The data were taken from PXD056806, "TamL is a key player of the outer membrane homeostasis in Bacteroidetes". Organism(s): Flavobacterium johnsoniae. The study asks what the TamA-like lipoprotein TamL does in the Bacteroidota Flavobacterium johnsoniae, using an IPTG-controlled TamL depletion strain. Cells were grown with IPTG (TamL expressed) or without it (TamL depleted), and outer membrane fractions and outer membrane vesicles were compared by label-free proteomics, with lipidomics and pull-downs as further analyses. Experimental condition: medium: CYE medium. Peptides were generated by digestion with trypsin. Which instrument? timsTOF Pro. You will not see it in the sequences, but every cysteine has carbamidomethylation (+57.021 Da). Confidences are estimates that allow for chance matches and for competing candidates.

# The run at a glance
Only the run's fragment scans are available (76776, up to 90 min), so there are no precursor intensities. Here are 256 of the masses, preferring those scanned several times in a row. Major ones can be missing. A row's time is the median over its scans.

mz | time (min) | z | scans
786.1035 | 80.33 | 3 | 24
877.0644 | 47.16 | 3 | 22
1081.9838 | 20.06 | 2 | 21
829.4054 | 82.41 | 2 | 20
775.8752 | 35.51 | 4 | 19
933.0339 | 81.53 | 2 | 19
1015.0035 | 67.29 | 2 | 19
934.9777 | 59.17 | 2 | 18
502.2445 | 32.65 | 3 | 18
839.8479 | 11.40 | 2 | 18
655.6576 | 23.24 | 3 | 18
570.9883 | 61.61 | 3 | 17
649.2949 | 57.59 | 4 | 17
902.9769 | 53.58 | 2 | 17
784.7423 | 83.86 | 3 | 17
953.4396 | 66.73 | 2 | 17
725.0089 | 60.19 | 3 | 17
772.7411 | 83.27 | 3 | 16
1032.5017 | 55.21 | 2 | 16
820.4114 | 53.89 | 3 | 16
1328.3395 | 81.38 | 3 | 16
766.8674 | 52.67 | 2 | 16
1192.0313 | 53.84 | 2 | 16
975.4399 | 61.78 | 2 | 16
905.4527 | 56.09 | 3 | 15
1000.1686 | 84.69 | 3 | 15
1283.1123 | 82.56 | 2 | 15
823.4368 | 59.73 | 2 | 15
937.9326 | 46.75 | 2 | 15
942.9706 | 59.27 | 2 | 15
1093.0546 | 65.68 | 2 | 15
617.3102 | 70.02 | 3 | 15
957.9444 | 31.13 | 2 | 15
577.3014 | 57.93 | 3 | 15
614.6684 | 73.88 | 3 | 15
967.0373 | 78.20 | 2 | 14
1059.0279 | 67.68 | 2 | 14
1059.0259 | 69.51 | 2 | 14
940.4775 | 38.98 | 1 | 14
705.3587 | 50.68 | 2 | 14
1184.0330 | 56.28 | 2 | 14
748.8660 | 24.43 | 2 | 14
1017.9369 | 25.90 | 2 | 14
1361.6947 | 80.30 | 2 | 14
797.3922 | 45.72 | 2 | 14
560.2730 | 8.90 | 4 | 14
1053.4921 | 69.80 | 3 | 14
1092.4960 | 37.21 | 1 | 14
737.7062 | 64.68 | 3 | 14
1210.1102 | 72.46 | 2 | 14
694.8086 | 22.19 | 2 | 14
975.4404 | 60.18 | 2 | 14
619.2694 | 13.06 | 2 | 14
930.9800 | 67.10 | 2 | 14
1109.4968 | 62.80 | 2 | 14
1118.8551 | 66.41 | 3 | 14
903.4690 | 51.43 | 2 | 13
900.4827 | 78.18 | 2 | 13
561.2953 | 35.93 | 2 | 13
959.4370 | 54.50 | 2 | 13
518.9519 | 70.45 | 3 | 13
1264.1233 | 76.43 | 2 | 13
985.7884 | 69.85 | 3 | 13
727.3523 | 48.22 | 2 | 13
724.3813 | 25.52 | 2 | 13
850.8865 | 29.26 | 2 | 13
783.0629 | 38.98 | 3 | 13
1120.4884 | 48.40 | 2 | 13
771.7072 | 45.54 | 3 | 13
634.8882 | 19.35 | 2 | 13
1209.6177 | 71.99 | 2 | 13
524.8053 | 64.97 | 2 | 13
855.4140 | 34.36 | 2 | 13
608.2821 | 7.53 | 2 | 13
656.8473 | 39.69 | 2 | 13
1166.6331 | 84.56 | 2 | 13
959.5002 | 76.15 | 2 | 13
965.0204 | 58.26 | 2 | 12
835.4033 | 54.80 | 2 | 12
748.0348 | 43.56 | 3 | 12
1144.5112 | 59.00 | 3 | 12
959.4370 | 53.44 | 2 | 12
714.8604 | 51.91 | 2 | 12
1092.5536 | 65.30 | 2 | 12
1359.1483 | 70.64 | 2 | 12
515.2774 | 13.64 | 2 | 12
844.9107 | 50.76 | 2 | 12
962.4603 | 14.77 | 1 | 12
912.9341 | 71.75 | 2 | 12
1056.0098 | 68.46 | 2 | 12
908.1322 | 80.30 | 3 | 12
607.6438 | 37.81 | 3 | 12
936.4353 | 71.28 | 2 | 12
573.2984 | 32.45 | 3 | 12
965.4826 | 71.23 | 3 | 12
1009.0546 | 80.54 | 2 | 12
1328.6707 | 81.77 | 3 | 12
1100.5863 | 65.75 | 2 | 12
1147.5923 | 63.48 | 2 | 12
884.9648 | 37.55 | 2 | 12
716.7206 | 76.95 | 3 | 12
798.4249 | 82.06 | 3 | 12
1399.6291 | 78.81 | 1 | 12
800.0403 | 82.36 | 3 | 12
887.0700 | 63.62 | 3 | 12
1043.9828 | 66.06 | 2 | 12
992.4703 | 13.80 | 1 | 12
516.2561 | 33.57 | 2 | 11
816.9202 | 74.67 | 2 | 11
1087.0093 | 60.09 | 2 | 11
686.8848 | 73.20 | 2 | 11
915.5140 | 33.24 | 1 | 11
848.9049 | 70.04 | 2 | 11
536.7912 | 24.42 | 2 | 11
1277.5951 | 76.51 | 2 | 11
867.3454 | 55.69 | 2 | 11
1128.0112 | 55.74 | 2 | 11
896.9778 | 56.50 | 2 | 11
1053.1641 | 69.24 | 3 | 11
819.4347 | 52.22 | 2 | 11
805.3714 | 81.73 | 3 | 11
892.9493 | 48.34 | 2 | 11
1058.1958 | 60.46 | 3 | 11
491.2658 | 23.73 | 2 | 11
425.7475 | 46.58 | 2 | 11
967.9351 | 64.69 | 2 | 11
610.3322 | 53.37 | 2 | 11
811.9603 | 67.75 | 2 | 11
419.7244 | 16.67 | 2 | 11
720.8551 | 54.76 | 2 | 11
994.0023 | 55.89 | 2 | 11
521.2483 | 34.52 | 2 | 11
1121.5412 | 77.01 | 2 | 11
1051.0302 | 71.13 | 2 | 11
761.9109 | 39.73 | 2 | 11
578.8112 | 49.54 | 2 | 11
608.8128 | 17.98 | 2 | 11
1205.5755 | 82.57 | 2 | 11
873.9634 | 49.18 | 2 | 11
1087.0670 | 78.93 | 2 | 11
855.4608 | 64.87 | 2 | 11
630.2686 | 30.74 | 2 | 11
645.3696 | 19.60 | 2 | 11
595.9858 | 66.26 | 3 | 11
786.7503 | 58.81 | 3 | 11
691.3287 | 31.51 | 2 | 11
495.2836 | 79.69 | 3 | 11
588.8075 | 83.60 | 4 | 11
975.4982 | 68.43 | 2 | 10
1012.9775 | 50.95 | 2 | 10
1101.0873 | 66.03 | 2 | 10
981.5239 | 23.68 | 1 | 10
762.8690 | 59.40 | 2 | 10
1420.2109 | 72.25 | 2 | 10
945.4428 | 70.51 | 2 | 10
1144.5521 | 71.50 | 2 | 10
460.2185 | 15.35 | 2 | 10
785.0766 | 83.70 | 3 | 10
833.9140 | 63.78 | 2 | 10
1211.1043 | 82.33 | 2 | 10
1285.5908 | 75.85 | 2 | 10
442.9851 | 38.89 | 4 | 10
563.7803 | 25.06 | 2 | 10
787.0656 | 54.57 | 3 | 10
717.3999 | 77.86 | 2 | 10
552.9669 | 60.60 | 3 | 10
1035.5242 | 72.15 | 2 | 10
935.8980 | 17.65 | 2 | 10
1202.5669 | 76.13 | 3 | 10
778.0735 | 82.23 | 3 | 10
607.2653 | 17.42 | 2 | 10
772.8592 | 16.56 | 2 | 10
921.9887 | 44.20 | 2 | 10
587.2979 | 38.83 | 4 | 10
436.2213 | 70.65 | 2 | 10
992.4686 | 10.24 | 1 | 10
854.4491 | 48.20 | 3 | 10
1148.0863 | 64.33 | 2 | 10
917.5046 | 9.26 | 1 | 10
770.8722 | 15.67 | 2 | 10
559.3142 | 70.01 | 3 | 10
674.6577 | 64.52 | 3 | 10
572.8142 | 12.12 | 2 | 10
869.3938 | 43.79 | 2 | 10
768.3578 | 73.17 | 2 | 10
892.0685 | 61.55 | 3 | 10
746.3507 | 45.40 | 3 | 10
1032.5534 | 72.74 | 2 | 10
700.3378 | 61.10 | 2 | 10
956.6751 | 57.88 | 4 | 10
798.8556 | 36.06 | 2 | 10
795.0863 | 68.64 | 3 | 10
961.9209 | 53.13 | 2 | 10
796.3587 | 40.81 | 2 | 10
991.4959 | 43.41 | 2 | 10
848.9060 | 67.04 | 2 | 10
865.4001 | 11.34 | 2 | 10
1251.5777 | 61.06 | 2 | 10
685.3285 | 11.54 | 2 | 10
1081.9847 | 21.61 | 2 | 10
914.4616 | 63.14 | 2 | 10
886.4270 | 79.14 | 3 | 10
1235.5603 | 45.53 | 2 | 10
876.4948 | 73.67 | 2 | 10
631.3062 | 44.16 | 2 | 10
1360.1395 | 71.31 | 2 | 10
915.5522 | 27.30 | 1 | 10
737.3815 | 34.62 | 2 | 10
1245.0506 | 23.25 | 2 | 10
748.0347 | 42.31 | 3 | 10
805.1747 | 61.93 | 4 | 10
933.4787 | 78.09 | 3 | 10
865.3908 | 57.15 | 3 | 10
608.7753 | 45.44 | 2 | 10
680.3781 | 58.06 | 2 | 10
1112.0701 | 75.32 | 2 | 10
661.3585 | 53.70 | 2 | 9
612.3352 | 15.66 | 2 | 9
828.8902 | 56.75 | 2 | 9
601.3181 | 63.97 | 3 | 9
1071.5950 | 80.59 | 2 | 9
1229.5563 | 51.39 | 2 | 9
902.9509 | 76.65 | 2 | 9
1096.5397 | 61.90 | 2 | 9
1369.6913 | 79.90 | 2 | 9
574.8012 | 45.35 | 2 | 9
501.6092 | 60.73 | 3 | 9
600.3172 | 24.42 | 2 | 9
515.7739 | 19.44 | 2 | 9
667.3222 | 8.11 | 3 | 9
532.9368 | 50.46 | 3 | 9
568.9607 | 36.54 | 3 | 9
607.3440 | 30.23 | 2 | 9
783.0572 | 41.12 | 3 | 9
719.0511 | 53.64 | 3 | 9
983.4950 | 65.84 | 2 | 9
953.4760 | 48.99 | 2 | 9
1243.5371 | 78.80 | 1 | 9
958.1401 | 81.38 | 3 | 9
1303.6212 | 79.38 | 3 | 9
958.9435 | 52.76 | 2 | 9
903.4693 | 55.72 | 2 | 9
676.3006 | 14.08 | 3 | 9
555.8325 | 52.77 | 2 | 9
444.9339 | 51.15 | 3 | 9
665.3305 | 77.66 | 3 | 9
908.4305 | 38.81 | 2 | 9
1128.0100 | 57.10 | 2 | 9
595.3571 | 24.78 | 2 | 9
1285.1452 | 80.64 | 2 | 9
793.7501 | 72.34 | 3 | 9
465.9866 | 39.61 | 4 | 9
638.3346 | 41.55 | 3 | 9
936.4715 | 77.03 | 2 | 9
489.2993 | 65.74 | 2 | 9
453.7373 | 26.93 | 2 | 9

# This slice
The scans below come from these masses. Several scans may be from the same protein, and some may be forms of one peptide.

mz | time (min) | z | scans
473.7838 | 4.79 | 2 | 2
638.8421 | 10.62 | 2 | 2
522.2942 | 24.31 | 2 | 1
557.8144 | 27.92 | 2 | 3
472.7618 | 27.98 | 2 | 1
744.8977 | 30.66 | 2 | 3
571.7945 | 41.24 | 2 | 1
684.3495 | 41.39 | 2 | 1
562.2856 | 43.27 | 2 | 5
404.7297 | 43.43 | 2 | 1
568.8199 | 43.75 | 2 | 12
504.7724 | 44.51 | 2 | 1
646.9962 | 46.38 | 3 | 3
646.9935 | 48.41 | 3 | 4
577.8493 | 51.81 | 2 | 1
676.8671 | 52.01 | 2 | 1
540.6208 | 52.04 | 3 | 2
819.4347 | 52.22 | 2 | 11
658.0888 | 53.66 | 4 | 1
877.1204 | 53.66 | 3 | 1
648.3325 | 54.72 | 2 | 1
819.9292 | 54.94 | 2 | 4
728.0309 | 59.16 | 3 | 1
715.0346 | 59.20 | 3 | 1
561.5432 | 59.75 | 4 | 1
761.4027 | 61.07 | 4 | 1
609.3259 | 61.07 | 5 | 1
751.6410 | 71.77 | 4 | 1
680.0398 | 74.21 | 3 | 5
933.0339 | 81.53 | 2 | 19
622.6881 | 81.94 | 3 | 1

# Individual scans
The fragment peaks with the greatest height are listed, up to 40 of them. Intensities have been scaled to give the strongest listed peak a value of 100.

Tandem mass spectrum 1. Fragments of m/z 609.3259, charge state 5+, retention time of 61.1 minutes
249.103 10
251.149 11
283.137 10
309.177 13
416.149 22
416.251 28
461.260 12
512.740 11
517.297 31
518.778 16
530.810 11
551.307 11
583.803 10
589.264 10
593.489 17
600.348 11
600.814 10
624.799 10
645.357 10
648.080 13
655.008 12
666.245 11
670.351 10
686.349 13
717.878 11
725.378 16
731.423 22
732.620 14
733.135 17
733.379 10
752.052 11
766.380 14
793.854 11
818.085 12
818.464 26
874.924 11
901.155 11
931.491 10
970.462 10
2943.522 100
Proposed peptide: VGEGIHLTLNENSVRFDTNKSTLTPTAK
ID confidence: 0.90
Protein: OmpA/MotB domain protein (Fjoh_0258, A5FNC8)
Peak assignments: 2943.522 -> y27+; 517.297 -> y5+; 416.251 -> y4+; 818.464 -> y8+; 731.423 -> y7+; 530.810 -> y10++; 931.491 -> y17-H2O++; 670.351 -> y18+++

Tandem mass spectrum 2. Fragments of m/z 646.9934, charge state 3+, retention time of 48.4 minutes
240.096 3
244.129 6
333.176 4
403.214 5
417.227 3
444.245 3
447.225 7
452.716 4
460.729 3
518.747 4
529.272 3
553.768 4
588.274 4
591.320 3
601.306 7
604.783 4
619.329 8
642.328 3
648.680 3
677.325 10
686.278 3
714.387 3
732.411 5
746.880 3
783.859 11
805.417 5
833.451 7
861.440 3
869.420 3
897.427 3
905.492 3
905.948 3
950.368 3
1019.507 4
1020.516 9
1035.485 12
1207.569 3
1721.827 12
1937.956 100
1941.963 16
Proposed peptide: RVEFSITAN[+0.9840]DKMVNDAK
ID confidence: 0.99
Protein: OmpA/MotB domain protein (Fjoh_0258, A5FNC8)
Peak assignments: 1721.827 -> b15+; 1035.485 -> y9+; 677.325 -> y6+; 619.329 -> b5+; 833.451 -> b7+; 601.306 -> b5-H2O+; 447.225 -> y4+; 403.214 -> y7++; 732.411 -> b6+; 805.417 -> y7+; 553.768 -> y10++; 1019.507 -> b9+; 333.176 -> y3+; 1207.569 -> y11+; 417.227 -> b7++; 529.272 -> y5-NH3+; 460.729 -> y8++; 714.387 -> b6-H2O+; 746.880 -> b13++

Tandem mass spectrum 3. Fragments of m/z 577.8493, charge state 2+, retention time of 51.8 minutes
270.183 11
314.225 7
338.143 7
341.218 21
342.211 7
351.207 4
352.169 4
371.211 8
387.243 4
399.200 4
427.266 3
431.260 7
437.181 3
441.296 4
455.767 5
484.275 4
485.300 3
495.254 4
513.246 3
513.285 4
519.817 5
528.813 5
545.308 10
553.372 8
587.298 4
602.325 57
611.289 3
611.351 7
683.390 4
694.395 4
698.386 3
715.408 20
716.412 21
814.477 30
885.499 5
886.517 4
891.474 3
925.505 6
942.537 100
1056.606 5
Proposed peptide: VIGAVLGNNLGK
ID confidence: 0.99
Protein: OmpA/MotB domain protein (Fjoh_0258, A5FNC8)
Peak assignments: 942.537 -> y10+; 602.325 -> y6+; 814.477 -> y8+; 341.218 -> b4+; 715.408 -> y7+; 270.183 -> b3+; 545.308 -> y5+; 553.372 -> b6+; 431.260 -> y4+; 925.505 -> y10-NH3+; 399.200 -> internal LGNN; 698.386 -> y7-NH3+

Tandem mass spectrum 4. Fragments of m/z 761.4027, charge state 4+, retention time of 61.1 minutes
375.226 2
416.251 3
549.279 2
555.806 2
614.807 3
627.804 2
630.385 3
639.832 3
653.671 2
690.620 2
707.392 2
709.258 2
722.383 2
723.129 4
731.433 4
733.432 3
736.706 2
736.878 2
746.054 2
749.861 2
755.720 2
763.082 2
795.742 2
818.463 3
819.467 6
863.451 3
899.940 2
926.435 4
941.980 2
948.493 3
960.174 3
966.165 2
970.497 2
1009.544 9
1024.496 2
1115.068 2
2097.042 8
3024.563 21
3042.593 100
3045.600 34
Same neutral mass as scan 1, in a different charge state and at about the same time. Recurring here: scan 1's y4+, y7+ and y8+.
Proposed peptide: VGEGIHLTLNENSVRFDTNKSTLTPTAK
ID confidence: 0.90
Protein: OmpA/MotB domain protein (Fjoh_0258, A5FNC8)
Peak assignments: 3042.593 -> precursor+; 2097.042 -> b19+; 731.433 -> y7+; 818.463 -> y8+; 630.385 -> y6+; 416.251 -> y4+; 746.054 -> y20+++; 722.383 -> y26++++; 966.165 -> b27+++

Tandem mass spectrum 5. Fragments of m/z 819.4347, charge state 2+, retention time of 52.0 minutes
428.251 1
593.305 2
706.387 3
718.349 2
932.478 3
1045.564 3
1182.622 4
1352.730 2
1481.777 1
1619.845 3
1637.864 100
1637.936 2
Proposed peptide: VGEGIHLTLNENSVR
ID confidence: 0.90
Protein: OmpA/MotB domain protein (Fjoh_0258, A5FNC8)
Peak assignments: 1637.864 -> precursor+; 1182.622 -> y10+; 932.478 -> y8+; 706.387 -> b7+; 1045.564 -> y9+; 593.305 -> b6+; 1352.730 -> y12+; 718.349 -> y6+; 1481.777 -> y13+

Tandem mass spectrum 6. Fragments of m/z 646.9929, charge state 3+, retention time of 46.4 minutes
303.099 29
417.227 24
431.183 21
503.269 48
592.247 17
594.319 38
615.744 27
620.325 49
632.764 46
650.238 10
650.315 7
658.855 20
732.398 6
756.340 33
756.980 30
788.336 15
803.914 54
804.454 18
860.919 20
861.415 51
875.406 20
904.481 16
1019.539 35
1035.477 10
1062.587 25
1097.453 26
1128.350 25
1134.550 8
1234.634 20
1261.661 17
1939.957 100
Proposed peptide: RVEFSITAN[+0.9840]DKMVNDAK
ID confidence: 0.40
Also possible: RVEFSITANDKMVN[+0.9840]DAK, 0.30
Protein: OmpA/MotB domain protein (Fjoh_0258, A5FNC8), if the peptide is right
Peak assignments (first sequence): 803.914 -> b14++; 861.415 -> b15++; 417.227 -> b7++; 904.481 -> b8+; 1035.477 -> y9+; 1134.550 -> b10+; 732.398 -> b6+

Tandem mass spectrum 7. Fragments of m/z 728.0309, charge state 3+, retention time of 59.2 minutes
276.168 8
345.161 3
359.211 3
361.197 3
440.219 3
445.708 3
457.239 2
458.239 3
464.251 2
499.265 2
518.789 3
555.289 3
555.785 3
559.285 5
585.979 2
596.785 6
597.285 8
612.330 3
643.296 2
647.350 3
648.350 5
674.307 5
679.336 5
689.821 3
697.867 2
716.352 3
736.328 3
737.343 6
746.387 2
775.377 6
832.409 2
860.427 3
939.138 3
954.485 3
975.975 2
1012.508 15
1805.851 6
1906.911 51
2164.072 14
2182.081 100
Proposed peptide: FKTSGLGIADPIATNDTPEGR with a sodium ion in place of a proton (+21.982 Da) (unlocalised)
ID confidence: 0.90
Protein: OmpA/MotB domain protein (Fjoh_0258, A5FNC8)
Peak assignments: 2182.081 -> precursor+; 1906.911 -> y19+; 1012.508 -> b10+; 276.168 -> b2+; 1805.851 -> y18+; 737.343 -> y14-H2O++; 674.307 -> y6+; 559.285 -> y5+; 458.239 -> y4+; 555.785 -> b11++ 13C; 647.350 -> b13++; 440.219 -> y4-H2O+; 359.211 -> b3-H2O+; 689.821 -> y13++; 555.289 -> b11++; 464.251 -> b4+; 697.867 -> b14++; 975.975 -> b19++; 746.387 -> b15-NH3++

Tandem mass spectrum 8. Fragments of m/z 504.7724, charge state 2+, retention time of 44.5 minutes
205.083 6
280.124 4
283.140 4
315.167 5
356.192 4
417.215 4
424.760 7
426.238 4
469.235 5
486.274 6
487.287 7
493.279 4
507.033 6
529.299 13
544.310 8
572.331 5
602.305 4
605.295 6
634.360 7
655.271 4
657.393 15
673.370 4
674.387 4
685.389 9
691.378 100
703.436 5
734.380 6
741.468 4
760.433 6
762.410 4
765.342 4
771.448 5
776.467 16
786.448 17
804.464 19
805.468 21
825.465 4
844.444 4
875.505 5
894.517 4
Proposed peptide: FKTSGLGIAD
ID confidence: 0.70
Protein: OmpA/MotB domain protein (Fjoh_0258, A5FNC8), if the peptide is right
Peak assignments: 691.378 -> b7+; 804.464 -> b8+; 786.448 -> b8-H2O+; 776.467 -> a8+; 634.360 -> b6+; 205.083 -> y2+; 875.505 -> b9+; 315.167 -> internal SGLG; 673.370 -> b7-H2O+; 844.444 -> y9-NH3+

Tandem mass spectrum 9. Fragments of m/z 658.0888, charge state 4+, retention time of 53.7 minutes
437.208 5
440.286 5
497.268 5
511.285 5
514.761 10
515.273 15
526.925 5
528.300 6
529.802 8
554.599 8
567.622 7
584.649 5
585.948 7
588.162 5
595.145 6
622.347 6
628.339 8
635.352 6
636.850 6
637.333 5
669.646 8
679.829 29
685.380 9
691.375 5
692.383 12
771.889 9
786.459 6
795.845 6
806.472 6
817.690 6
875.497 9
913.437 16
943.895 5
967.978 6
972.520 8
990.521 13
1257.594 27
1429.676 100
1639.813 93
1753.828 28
Proposed peptide: FKTSGLGIADPIATNDTPEGRAQNR
ID confidence: 0.90
Protein: OmpA/MotB domain protein (Fjoh_0258, A5FNC8)
Peak assignments: 1429.676 -> y13+; 1639.813 -> y15+; 679.829 -> y12++; 1257.594 -> y11+; 913.437 -> y17++; 990.521 -> b10+; 514.761 -> y9++; 875.497 -> b9+; 771.889 -> y14++; 972.520 -> b10-H2O+; 786.459 -> b8-H2O+; 497.268 -> internal PIATN; 691.375 -> b7+

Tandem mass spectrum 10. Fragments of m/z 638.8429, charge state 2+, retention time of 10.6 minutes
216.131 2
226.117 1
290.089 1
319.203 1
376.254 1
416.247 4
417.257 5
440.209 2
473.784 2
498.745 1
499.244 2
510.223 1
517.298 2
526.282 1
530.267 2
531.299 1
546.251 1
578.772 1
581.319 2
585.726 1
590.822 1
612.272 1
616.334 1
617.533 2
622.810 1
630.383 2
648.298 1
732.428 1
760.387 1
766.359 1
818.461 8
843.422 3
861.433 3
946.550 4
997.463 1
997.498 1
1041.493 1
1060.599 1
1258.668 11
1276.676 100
Relative to scan 4, the neutral mass is about 1765.91 Da lighter. Recurring here: that scan's y4+, y6+ and y8+.
Proposed peptide: DTNKSTLTPTAK
ID confidence: 0.99
Protein: OmpA/MotB domain protein (Fjoh_0258, A5FNC8)
Peak assignments: 1276.676 -> precursor+; 818.461 -> y8+; 946.550 -> y9+; 416.247 -> y4+; 843.422 -> b8-H2O+; 861.433 -> b8+; 517.298 -> y5+; 581.319 -> y11++; 630.383 -> y6+; 473.784 -> y9++; 530.267 -> b10++; 319.203 -> y3+; 760.387 -> b7+; 1060.599 -> y10+; 546.251 -> b5+

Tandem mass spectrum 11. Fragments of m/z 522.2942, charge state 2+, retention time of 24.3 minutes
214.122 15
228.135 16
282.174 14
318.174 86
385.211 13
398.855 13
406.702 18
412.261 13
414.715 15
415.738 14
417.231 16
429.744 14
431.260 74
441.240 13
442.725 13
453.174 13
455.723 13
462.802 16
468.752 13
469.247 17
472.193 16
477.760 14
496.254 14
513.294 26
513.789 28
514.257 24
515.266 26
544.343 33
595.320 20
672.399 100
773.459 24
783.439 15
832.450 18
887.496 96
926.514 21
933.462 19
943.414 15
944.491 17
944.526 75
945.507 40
Proposed peptide: VGGGTGALIGNK
ID confidence: 0.99
Protein: OmpA/MotB domain protein (Fjoh_0258, A5FNC8)
Peak assignments: 672.399 -> y7+; 887.496 -> y10+; 318.174 -> y3+; 944.526 -> y11+; 431.260 -> y4+; 544.343 -> y5+; 513.789 -> precursor-NH3++; 513.294 -> precursor-H2O++; 773.459 -> y8+; 926.514 -> y11-H2O+; 595.320 -> b8-H2O+; 214.122 -> b3+; 783.439 -> b10+; 415.738 -> y9++

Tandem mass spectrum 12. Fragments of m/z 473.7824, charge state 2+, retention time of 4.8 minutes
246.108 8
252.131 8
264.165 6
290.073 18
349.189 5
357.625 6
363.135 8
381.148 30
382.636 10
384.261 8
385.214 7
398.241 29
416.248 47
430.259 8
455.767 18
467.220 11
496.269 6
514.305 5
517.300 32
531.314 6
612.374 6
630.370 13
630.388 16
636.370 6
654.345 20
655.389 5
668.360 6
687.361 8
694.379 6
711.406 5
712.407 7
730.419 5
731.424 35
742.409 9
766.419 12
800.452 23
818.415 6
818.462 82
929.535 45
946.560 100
Relative to scan 10, this peptide measures about 330.12 Da lighter. Recurring here: scan 10's y4+, y5+, y6+ and y8+. Shifted by that mass: that scan's b7+ to 430.259 (b4+ here), b8+ to 531.314 (b5+ here).
Proposed peptide: KSTLTPTAK
ID confidence: 0.99
Protein: OmpA/MotB domain protein (Fjoh_0258, A5FNC8)
Peak assignments: 946.560 -> precursor+; 818.462 -> y8+; 416.248 -> y4+; 731.424 -> y7+; 517.300 -> y5+; 398.241 -> y4-H2O+; 800.452 -> b8+; 630.388 -> y6+; 430.259 -> b4+; 531.314 -> b5+; 612.374 -> y6-H2O+; 711.406 -> b7-H2O+

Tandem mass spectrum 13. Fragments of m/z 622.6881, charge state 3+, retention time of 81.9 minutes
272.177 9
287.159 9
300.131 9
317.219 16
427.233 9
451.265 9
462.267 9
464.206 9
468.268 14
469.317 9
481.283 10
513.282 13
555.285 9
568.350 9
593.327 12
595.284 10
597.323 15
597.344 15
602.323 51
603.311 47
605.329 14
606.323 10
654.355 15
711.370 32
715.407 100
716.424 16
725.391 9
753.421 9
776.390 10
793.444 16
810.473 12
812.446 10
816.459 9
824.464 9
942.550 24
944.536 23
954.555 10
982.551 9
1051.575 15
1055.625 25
Proposed peptide: GAGIGAVAGGVIGAVLGNNLGK via the M+1 peak
ID confidence: 0.60
Protein: OmpA/MotB domain protein (Fjoh_0258, A5FNC8), if the peptide is right
Peak assignments: 715.407 -> y7+; 602.323 -> y6+; 711.370 -> b10+; 1055.625 -> y11+; 942.550 -> y10+; 317.219 -> y3+; 597.344 -> b8+; 1051.575 -> b14+; 654.355 -> b9+; 427.233 -> b6+

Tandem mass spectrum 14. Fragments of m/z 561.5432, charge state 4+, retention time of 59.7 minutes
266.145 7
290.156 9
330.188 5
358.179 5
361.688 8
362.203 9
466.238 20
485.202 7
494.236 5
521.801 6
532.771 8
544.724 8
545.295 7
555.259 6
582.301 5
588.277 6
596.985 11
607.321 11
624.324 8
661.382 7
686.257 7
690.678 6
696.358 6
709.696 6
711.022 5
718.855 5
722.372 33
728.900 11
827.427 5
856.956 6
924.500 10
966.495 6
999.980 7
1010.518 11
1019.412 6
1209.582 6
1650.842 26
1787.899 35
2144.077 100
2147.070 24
Proposed peptide: VGEGIHLTLNENSVRFDTNK
ID confidence: 0.90
Protein: OmpA/MotB domain protein (Fjoh_0258, A5FNC8)
Peak assignments: 2144.077 -> y19+; 1787.899 -> y15+; 1650.842 -> y14+; 362.203 -> y3+; 696.358 -> y18+++; 966.495 -> y8+; 1209.582 -> y10+; 718.855 -> y12++; 582.301 -> b11++

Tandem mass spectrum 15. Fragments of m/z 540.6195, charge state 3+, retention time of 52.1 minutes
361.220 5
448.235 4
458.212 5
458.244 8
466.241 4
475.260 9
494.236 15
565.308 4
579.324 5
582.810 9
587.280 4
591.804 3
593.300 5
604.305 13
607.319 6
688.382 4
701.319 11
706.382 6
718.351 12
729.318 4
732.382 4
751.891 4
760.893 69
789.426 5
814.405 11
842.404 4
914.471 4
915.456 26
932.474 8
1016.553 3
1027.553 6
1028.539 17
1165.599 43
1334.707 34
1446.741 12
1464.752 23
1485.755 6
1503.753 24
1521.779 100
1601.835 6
Relative to scan 5, this peptide measures about 18.02 Da lighter. Recurring here: scan 5's b6+, b7+ and y6+. Shifted by that mass: that scan's y8+ to 914.471, y9+ to 1027.553, y12+ to 1334.707.
Proposed peptide: VGEGIHLT[-18.0106]LNENSVR
ID confidence: 0.85
Protein: OmpA/MotB domain protein (Fjoh_0258, A5FNC8)
Peak assignments: 760.893 -> y14++; 1334.707 -> y12+; 1503.753 -> y14-NH3+; 604.305 -> y5+; 718.351 -> y6+; 1446.741 -> y13-NH3+; 701.319 -> y6-NH3+; 814.405 -> y7-NH3+; 582.810 -> y10++; 475.260 -> y4+; 1027.553 -> y9+; 706.382 -> b7+; 361.220 -> y3+; 789.426 -> b8+; 593.300 -> b6+; 914.471 -> y8+; 732.382 -> y13++; 587.280 -> y5-NH3+; 688.382 -> b7-H2O+; 751.891 -> y14-H2O++; 565.308 -> a6+; 1016.553 -> b10+

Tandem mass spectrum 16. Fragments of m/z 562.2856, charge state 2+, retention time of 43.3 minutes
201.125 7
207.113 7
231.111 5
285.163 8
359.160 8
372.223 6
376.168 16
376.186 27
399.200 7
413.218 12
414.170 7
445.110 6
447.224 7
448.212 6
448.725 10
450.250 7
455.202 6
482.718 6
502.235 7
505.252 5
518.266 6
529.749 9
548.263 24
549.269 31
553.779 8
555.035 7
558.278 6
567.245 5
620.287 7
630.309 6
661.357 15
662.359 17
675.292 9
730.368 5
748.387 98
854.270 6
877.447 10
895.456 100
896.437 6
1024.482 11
Proposed peptide: VEFSITANDK
ID confidence: 0.99
Protein: OmpA/MotB domain protein (Fjoh_0258, A5FNC8)
Peak assignments: 895.456 -> y8+; 748.387 -> b7+; 376.186 -> b3+; 548.263 -> y5+; 661.357 -> y6+; 1024.482 -> y9+; 877.447 -> y8-H2O+; 553.779 -> precursor-NH3++; 359.160 -> y3-NH3+; 201.125 -> a2+; 447.224 -> y4+; 730.368 -> b7-H2O+

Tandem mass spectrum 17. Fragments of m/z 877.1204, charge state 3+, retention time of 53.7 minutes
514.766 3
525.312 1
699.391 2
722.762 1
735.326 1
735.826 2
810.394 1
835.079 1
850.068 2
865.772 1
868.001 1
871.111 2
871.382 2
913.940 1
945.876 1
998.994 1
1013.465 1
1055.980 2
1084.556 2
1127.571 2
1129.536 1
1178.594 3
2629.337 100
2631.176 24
Proposed peptide: FKTSGLGIADPIATNDTPEGRAQNR
ID confidence: 0.60
Protein: OmpA/MotB domain protein (Fjoh_0258, A5FNC8), if the peptide is right
Peak assignments: 2629.337 -> precursor+; 514.766 -> y9++; 871.111 -> precursor-H2O+++

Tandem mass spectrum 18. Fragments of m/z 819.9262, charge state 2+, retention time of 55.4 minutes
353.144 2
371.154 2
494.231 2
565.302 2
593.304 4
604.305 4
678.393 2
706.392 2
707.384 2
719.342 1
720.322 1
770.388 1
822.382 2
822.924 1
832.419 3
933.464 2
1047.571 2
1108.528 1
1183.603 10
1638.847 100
Compared with scan 5, this peptide measures about 0.98 Da heavier. The peaks in common include that scan's b6+ and b7+. Shifted by that mass: that scan's y6+ to 719.342, y8+ to 933.464, y10+ to 1183.603.
Proposed peptide: VGEGIHLTLN[+0.9840]ENSVR
ID confidence: 0.98
Protein: OmpA/MotB domain protein (Fjoh_0258, A5FNC8)
Peak assignments: 1638.847 -> precursor+; 1183.603 -> y10+; 604.305 -> y5+; 593.304 -> b6+; 832.419 -> y7+; 706.392 -> b7+; 933.464 -> y8+; 678.393 -> a7+; 719.342 -> y6+; 770.388 -> y14++

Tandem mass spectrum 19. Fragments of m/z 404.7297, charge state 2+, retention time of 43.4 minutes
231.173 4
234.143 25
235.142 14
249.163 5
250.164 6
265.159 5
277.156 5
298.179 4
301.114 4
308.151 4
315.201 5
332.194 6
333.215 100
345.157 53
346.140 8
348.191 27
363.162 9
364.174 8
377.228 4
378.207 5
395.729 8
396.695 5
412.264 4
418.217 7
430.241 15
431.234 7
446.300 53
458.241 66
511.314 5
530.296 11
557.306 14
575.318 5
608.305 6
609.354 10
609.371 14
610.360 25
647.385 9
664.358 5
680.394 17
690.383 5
Proposed peptide: QAYLVSK
ID confidence: 0.98
Protein: OmpA/MotB domain protein (Fjoh_0258, A5FNC8)
Peak assignments: 333.215 -> y3+; 458.241 -> b4-H2O+; 345.157 -> b3-H2O+; 446.300 -> y4+; 348.191 -> internal AYL; 234.143 -> y2+; 680.394 -> y6+; 557.306 -> b5-H2O+; 609.354 -> y5+; 363.162 -> b3+; 395.729 -> precursor-H2O++; 346.140 -> b3-NH3+; 332.194 -> y6-NH3++; 277.156 -> internal YL; 315.201 -> y3-H2O+; 575.318 -> b5+

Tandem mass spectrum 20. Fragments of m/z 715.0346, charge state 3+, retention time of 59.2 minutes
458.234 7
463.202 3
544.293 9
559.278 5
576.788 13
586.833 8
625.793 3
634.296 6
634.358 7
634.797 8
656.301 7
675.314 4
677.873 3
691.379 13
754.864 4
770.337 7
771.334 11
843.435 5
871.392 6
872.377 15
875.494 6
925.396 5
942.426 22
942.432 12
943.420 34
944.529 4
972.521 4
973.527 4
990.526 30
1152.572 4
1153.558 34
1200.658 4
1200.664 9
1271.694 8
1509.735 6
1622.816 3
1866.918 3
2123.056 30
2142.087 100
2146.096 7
Proposed peptide: FKTSGLGIADPIATN[-17.0265]DTPEGR
ID confidence: 0.40
Protein: OmpA/MotB domain protein (Fjoh_0258, A5FNC8), if the peptide is right
Peak assignments: 1153.558 -> y11+; 943.420 -> y9+; 990.526 -> b10+; 872.377 -> y8+; 691.379 -> b7+; 771.334 -> y7+; 544.293 -> b11++; 1200.664 -> b12+; 634.797 -> y12++; 1271.694 -> b13+; 656.301 -> y6-H2O+; 458.234 -> y4+; 634.358 -> b6+; 1509.735 -> y15+; 875.494 -> b9+; 559.278 -> y5+; 925.396 -> y9-H2O+; 843.435 -> b17++; 973.527 -> b10-H2O+ 13C; 972.521 -> b10-H2O+; 1622.816 -> y16+; 625.793 -> y12-H2O++; 463.202 -> y9-H2O++; 677.873 -> b14-H2O++

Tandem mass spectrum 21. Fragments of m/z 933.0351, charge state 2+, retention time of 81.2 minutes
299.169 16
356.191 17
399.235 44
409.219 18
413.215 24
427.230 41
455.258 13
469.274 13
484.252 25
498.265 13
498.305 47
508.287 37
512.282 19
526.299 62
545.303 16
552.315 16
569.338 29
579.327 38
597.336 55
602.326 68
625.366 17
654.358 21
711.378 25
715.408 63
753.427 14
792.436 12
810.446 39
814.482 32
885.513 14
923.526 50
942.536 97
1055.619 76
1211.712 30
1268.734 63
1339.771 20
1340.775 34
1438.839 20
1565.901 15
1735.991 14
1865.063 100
Against scan 3, this peptide measures about 710.37 Da heavier. Shared peaks include that scan's y5+, y6+, y7+, y8+ and y10+.
Proposed peptide: GAGIGAVAGGVIGAVLGNNLGK
ID confidence: 0.99
Protein: OmpA/MotB domain protein (Fjoh_0258, A5FNC8)
Peak assignments: 1865.063 -> precursor+; 942.536 -> y10+; 1055.619 -> y11+; 602.326 -> y6+; 715.408 -> y7+; 1268.734 -> y14+; 526.299 -> b7+; 597.336 -> b8+; 923.526 -> b12+; 498.305 -> a7+; 399.235 -> a6+; 427.230 -> b6+; 810.446 -> b11+; 579.327 -> b8-H2O+; 508.287 -> b7-H2O+; 814.482 -> y8+; 1211.712 -> y13+; 569.338 -> y12-NH3++; 711.378 -> b10+; 654.358 -> b9+; 1438.839 -> y16+; 1339.771 -> y15+; 409.219 -> b6-H2O+; 356.191 -> b5+; 545.303 -> y5+; 299.169 -> b4+; 885.513 -> y9+; 792.436 -> b11-H2O+

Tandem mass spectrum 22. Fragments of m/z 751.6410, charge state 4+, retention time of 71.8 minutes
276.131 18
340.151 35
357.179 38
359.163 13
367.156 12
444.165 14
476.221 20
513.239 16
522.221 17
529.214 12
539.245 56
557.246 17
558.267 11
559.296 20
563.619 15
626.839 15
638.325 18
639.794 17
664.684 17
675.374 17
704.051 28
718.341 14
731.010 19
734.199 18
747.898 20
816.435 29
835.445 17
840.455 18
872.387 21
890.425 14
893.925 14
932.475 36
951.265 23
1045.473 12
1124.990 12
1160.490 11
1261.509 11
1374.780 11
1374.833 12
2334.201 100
Proposed peptide: EIDQALPGASVERVGEGIHLTLNENSVR
ID confidence: 0.60
Protein: OmpA/MotB domain protein (Fjoh_0258, A5FNC8), if the peptide is right
Peak assignments: 2334.201 -> y22+; 539.245 -> b5-H2O+; 932.475 -> y8+; 340.151 -> b3-H2O+; 816.435 -> y23+++; 557.246 -> b5+; 718.341 -> y6+

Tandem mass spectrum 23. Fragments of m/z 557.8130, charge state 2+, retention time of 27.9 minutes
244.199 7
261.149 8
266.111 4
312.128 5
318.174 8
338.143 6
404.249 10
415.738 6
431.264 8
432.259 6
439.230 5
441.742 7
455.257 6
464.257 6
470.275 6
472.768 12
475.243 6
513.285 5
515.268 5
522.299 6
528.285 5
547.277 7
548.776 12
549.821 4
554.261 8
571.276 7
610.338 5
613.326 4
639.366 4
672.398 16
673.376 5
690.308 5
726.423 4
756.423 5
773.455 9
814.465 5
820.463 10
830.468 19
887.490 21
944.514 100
Against scan 11, the neutral mass is about 71.04 Da heavier. The peaks in common include that scan's y3+, y4+, y7+, y8+, y9++, y10+ and y11+.
Proposed peptide: AVGGGTGALIGNK
ID confidence: 0.99
Protein: OmpA/MotB domain protein (Fjoh_0258, A5FNC8)
Peak assignments: 944.514 -> y11+; 887.490 -> y10+; 830.468 -> y9+; 672.398 -> y7+; 472.768 -> y11++; 773.455 -> y8+; 431.264 -> y4+; 261.149 -> y2+; 318.174 -> y3+; 571.276 -> b8+; 415.738 -> y9++; 522.299 -> y12++; 464.257 -> y11-NH3++; 756.423 -> y8-NH3+; 513.285 -> y12-H2O++

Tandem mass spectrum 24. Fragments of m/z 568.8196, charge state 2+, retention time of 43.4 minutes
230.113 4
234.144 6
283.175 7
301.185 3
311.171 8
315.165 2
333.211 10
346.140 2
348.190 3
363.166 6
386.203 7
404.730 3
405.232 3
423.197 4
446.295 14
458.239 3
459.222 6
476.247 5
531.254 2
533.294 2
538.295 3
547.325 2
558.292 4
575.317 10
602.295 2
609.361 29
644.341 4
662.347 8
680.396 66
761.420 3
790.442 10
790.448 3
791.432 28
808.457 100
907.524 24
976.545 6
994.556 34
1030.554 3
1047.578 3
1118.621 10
Against scan 19, the neutral mass is about 328.18 Da heavier. Shared peaks include that scan's y2+, y3+, y4+, y5+ and y6+.
Proposed peptide: AASVQAYLVSK
ID confidence: 0.99
Protein: OmpA/MotB domain protein (Fjoh_0258, A5FNC8)
Peak assignments: 808.457 -> y7+; 680.396 -> y6+; 994.556 -> y9+; 609.361 -> y5+; 791.432 -> y7-NH3+; 907.524 -> y8+; 446.295 -> y4+; 333.211 -> y3+; 311.171 -> b4-H2O+; 386.203 -> internal ASVQ; 234.144 -> y2+; 976.545 -> y9-H2O+; 363.166 -> internal QAY; 476.247 -> internal QAYL; 230.113 -> b3+; 790.448 -> y7-H2O+; 1047.578 -> y10-H2O+; 348.190 -> internal AYL; 404.730 -> y7++; 533.294 -> y10++; 315.165 -> internal SVQ

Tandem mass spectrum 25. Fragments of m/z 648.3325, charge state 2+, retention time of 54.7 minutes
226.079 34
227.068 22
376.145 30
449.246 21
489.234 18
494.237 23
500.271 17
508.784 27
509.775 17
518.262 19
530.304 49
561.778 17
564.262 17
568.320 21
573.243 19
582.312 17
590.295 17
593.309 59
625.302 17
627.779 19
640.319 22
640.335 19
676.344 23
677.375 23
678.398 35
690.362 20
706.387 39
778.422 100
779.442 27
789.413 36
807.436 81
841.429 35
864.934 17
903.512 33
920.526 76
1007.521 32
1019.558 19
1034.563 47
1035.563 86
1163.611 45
Against scan 5, the neutral mass is about 342.20 Da lighter. The peaks in common include scan 5's b6+ and b7+. Moved by the same mass: scan 5's y6+ to 376.145 (y3+ here).
Proposed peptide: VGEGIHLTLNEN
ID confidence: 0.99
Protein: OmpA/MotB domain protein (Fjoh_0258, A5FNC8)
Peak assignments: 807.436 -> b8+; 920.526 -> b9+; 593.309 -> b6+; 1034.563 -> b10+; 1163.611 -> b11+; 706.387 -> b7+; 789.413 -> b8-H2O+; 678.398 -> a7+; 376.145 -> y3+; 779.442 -> a8+; 508.784 -> b10-H2O++; 573.243 -> y5-NH3+; 489.234 -> y4+; 590.295 -> y11-NH3++; 561.778 -> y10-NH3++; 582.312 -> b11++

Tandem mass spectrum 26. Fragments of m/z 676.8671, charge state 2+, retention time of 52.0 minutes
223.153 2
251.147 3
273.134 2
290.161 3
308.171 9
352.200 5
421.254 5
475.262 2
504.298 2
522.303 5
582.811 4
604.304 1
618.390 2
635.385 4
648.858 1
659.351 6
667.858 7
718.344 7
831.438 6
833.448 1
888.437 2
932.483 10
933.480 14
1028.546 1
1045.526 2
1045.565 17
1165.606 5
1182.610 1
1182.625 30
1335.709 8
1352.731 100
Relative to scan 5, this peptide measures about 285.14 Da lighter. Shared peaks include scan 5's y6+, y8+, y9+ and y10+. Moved by the same mass: scan 5's b6+ to 308.171 (b3+ here), b7+ to 421.254 (b4+ here).
Proposed peptide: GIHLTLNENSVR
ID confidence: 0.99
Protein: OmpA/MotB domain protein (Fjoh_0258, A5FNC8)
Peak assignments: 1352.731 -> precursor+; 1182.625 -> y10+; 1045.565 -> y9+; 932.483 -> y8+; 308.171 -> b3+; 667.858 -> precursor-H2O++; 718.344 -> y6+; 831.438 -> y7+; 522.303 -> b5+; 352.200 -> internal HLT; 1165.606 -> y10-NH3+; 421.254 -> b4+; 635.385 -> b6+; 582.811 -> y10-H2O++; 290.161 -> b3-H2O+; 504.298 -> b5-H2O+; 475.262 -> y4+; 604.304 -> y5+; 1028.546 -> y9-NH3+

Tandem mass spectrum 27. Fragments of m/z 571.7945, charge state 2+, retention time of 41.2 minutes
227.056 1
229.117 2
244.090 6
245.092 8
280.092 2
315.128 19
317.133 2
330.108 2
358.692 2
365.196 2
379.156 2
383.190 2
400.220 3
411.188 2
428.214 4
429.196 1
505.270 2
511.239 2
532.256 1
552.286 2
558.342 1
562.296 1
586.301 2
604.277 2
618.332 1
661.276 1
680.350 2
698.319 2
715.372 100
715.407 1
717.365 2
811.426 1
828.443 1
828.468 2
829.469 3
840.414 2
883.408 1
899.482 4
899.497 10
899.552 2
Proposed peptide: DQALPGASVER
ID confidence: 0.70
Protein: OmpA/MotB domain protein (Fjoh_0258, A5FNC8), if the peptide is right
Peak assignments: 715.372 -> y7+; 315.128 -> b3+; 899.497 -> y9+; 244.090 -> b2+; 428.214 -> b4+; 400.220 -> a4+; 229.117 -> internal VE; 828.468 -> y8+; 505.270 -> y10-H2O++; 411.188 -> b4-NH3+; 811.426 -> y8-NH3+; 618.332 -> y6+

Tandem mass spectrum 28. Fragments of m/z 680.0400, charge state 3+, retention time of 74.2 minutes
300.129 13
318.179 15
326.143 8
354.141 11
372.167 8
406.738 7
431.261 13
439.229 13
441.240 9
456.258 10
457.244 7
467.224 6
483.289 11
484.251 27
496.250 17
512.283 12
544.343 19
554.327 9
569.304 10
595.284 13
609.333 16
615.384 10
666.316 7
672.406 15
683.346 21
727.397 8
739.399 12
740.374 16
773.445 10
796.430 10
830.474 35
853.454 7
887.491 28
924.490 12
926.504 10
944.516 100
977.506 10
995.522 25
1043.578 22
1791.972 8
Against scan 23, this peptide measures about 923.49 Da heavier. Recurring here: scan 23's y3+, y4+, y7+, y8+, y9+, y10+ and y11+.
Proposed peptide: GGNAALGAAIGAAVGGGTGALIGNK
ID confidence: 0.99
Protein: OmpA/MotB domain protein (Fjoh_0258, A5FNC8)
Peak assignments: 944.516 -> y11+; 830.474 -> y9+; 887.491 -> y10+; 484.251 -> b6+; 995.522 -> b13+; 1043.578 -> y12+; 683.346 -> b9+; 544.343 -> y5+; 318.179 -> y3+; 672.406 -> y7+; 431.261 -> y4+; 595.284 -> b8-NH3+; 300.129 -> b4+; 924.490 -> b12+; 354.141 -> b5-NH3+; 977.506 -> b13-H2O+; 615.384 -> y6+; 926.504 -> y11-H2O+; 796.430 -> b10+; 773.445 -> y8+; 456.258 -> a6+; 1791.972 -> y22-H2O+; 666.316 -> b9-NH3+; 406.738 -> y9-H2O++; 853.454 -> b11+; 467.224 -> b6-NH3+

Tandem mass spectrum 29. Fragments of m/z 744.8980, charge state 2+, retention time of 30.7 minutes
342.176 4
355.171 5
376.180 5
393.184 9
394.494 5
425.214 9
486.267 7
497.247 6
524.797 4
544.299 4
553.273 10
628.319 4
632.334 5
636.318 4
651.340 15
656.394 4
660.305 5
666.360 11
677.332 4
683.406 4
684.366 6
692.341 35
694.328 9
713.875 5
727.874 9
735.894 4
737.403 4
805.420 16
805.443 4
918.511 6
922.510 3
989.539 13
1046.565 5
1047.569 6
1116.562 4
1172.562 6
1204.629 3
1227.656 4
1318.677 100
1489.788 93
Against scan 23, the neutral mass is about 374.17 Da heavier. Shifted by that mass: scan 23's y3+ to 692.341 (y6+ here), y4+ to 805.420 (y7+ here), y7+ to 1046.565 (y10+ here), y9+ to 1204.629 (y12+ here), y11+ to 1318.677 (y14+ here).
Proposed peptide: AVGGGTGALIGNKMDK
ID confidence: 0.99
Protein: OmpA/MotB domain protein (Fjoh_0258, A5FNC8)
Peak assignments: 1318.677 -> y14+; 692.341 -> y6+; 805.420 -> y7+; 651.340 -> y14-NH3++; 989.539 -> y9+; 666.360 -> b9-H2O+; 553.273 -> b8-H2O+; 393.184 -> y3+; 425.214 -> b6-H2O+; 486.267 -> y9-H2O++; 684.366 -> b9+; 918.511 -> y8+; 1047.569 -> y10+ 13C; 1046.565 -> y10+; 735.894 -> precursor-H2O++; 342.176 -> b5+; 1227.656 -> b14+; 1204.629 -> y12+

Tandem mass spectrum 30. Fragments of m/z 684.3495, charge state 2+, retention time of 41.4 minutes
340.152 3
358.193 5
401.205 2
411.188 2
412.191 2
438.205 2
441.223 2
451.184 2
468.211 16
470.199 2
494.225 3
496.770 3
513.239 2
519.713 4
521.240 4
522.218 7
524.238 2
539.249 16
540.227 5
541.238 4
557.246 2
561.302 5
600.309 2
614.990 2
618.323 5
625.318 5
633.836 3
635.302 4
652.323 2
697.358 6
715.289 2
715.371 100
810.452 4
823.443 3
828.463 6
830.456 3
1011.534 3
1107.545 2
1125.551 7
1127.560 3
Proposed peptide: EIDQ[-17.0265]ALPGASVER
ID confidence: 0.40
Protein: OmpA/MotB domain protein (Fjoh_0258, A5FNC8), if the peptide is right
Peak assignments: 715.371 -> y7+; 1125.551 -> y11+; 522.218 -> b5-H2O+; 697.358 -> y7-H2O+; 828.463 -> y8+; 618.323 -> y6+; 561.302 -> y5+; 358.193 -> y7++; 540.227 -> b5+; 635.302 -> b6-H2O+; 810.452 -> y8-H2O+; 340.152 -> b3-H2O+; 496.770 -> y10-H2O++; 451.184 -> b4-H2O+; 600.309 -> y6-H2O+; 411.188 -> internal IDQ[-17.0265]A; 1107.545 -> y11-H2O+

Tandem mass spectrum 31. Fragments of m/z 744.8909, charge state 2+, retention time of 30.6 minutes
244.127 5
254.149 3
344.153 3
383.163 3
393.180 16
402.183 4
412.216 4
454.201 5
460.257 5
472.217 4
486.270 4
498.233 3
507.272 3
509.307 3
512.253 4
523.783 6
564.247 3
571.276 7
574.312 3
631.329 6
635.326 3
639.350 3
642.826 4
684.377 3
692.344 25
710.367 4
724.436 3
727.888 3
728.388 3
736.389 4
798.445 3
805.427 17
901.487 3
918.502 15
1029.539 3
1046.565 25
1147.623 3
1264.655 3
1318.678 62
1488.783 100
Same precursor as scan 29 and at about the same time. Shared peaks include that scan's b9+, y3+, y6+, y7+, y8+, y10+ and y14+.
Proposed peptide: AVGGGTGALIGNKMDK
ID confidence: 0.90
Protein: OmpA/MotB domain protein (Fjoh_0258, A5FNC8)
Peak assignments: 1488.783 -> precursor+; 1318.678 -> y14+; 1046.565 -> y10+; 692.344 -> y6+; 805.427 -> y7+; 393.180 -> y3+; 918.502 -> y8+; 571.276 -> b8+; 631.329 -> y13++; 523.783 -> y10++; 244.127 -> y2-H2O+; 486.270 -> y9-H2O++; 736.389 -> precursor-NH3++; 635.326 -> y5+; 1029.539 -> y10-NH3+; 901.487 -> y8-NH3+; 574.312 -> y11++; 684.377 -> b9+; 1147.623 -> y11+

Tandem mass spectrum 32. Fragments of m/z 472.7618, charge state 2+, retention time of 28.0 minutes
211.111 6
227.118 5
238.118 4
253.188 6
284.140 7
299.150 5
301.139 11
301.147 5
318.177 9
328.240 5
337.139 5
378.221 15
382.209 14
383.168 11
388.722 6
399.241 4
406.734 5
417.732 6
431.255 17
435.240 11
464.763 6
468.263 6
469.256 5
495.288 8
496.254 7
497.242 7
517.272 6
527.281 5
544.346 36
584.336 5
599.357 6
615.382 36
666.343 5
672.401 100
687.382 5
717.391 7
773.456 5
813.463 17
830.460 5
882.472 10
Against scan 11, this peptide measures about 99.06 Da lighter. The peaks in common include that scan's y3+, y4+, y5+, y7+ and y8+.
Proposed peptide: GGGTGALIGNK
ID confidence: 0.99
Protein: OmpA/MotB domain protein (Fjoh_0258, A5FNC8)
Peak assignments: 672.401 -> y7+; 544.346 -> y5+; 615.382 -> y6+; 431.255 -> y4+; 378.221 -> y8-H2O++; 435.240 -> y10-H2O++; 383.168 -> b6-H2O+; 318.177 -> y3+; 496.254 -> b7-H2O+; 830.460 -> y9+; 301.147 -> y3-NH3+; 773.456 -> y8+; 406.734 -> y9-H2O++

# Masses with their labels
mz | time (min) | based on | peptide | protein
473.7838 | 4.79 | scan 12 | KSTLTPTAK | OmpA/MotB domain protein (A5FNC8)
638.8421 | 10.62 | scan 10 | DTNKSTLTPTAK | OmpA/MotB domain protein (A5FNC8)
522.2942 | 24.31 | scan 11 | VGGGTGALIGNK | OmpA/MotB domain protein (A5FNC8)
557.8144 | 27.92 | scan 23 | AVGGGTGALIGNK | OmpA/MotB domain protein (A5FNC8)
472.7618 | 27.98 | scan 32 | GGGTGALIGNK | OmpA/MotB domain protein (A5FNC8)
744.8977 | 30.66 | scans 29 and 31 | AVGGGTGALIGNKMDK | OmpA/MotB domain protein (A5FNC8)
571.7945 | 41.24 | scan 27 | DQALPGASVER (uncertain) | OmpA/MotB domain protein (A5FNC8), if the peptide is right
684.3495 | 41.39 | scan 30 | EIDQ[-17.0265]ALPGASVER (only a guess) | OmpA/MotB domain protein (A5FNC8), if the peptide is right
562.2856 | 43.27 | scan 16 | VEFSITANDK | OmpA/MotB domain protein (A5FNC8)
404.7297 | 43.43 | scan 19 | QAYLVSK | OmpA/MotB domain protein (A5FNC8)
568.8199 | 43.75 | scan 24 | AASVQAYLVSK | OmpA/MotB domain protein (A5FNC8)
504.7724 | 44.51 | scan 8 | FKTSGLGIAD (uncertain) | OmpA/MotB domain protein (A5FNC8), if the peptide is right
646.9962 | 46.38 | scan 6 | RVEFSITAN[+0.9840]DKMVNDAK (only a guess) | OmpA/MotB domain protein (A5FNC8), if the peptide is right
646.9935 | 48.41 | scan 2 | RVEFSITAN[+0.9840]DKMVNDAK | OmpA/MotB domain protein (A5FNC8)
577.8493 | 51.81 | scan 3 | VIGAVLGNNLGK | OmpA/MotB domain protein (A5FNC8)
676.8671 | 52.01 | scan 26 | GIHLTLNENSVR | OmpA/MotB domain protein (A5FNC8)
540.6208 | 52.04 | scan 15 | VGEGIHLT[-18.0106]LNENSVR | OmpA/MotB domain protein (A5FNC8)
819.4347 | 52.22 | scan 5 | VGEGIHLTLNENSVR | OmpA/MotB domain protein (A5FNC8)
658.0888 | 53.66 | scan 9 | FKTSGLGIADPIATNDTPEGRAQNR | OmpA/MotB domain protein (A5FNC8)
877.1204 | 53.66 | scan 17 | FKTSGLGIADPIATNDTPEGRAQNR (uncertain) | OmpA/MotB domain protein (A5FNC8), if the peptide is right
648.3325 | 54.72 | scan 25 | VGEGIHLTLNEN | OmpA/MotB domain protein (A5FNC8)
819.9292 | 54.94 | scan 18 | VGEGIHLTLN[+0.9840]ENSVR | OmpA/MotB domain protein (A5FNC8)
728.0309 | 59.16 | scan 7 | FKTSGLGIADPIATNDTPEGR + a sodium ion in place of a proton (+21.982 Da) (site open) | OmpA/MotB domain protein (A5FNC8)
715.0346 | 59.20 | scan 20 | FKTSGLGIADPIATN[-17.0265]DTPEGR (only a guess) | OmpA/MotB domain protein (A5FNC8), if the peptide is right
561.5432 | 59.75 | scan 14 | VGEGIHLTLNENSVRFDTNK | OmpA/MotB domain protein (A5FNC8)
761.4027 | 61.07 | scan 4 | VGEGIHLTLNENSVRFDTNKSTLTPTAK | OmpA/MotB domain protein (A5FNC8)
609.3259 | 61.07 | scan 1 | VGEGIHLTLNENSVRFDTNKSTLTPTAK | OmpA/MotB domain protein (A5FNC8)
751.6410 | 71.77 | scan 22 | EIDQALPGASVERVGEGIHLTLNENSVR (uncertain) | OmpA/MotB domain protein (A5FNC8), if the peptide is right
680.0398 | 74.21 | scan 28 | GGNAALGAAIGAAVGGGTGALIGNK | OmpA/MotB domain protein (A5FNC8)
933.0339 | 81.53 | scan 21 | GAGIGAVAGGVIGAVLGNNLGK | OmpA/MotB domain protein (A5FNC8)
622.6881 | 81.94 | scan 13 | GAGIGAVAGGVIGAVLGNNLGK via the M+1 peak (uncertain) | OmpA/MotB domain protein (A5FNC8), if the peptide is right

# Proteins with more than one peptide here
- Scans 1, 2, 3, 4, 5, 7, 9, 10, 11, 12, 14, 15, 16, 18, 19, 21, 23, 24, 25, 26, 28, 29, 31 and 32: 20 peptides of OmpA/MotB domain protein (Fjoh_0258, A5FNC8). These scans cover residues 34-83, 100-127, 168-178 and 185-226 of its 231 residues. Scans 6, 8, 13, 17, 20, 22, 27 and 30 may belong here too.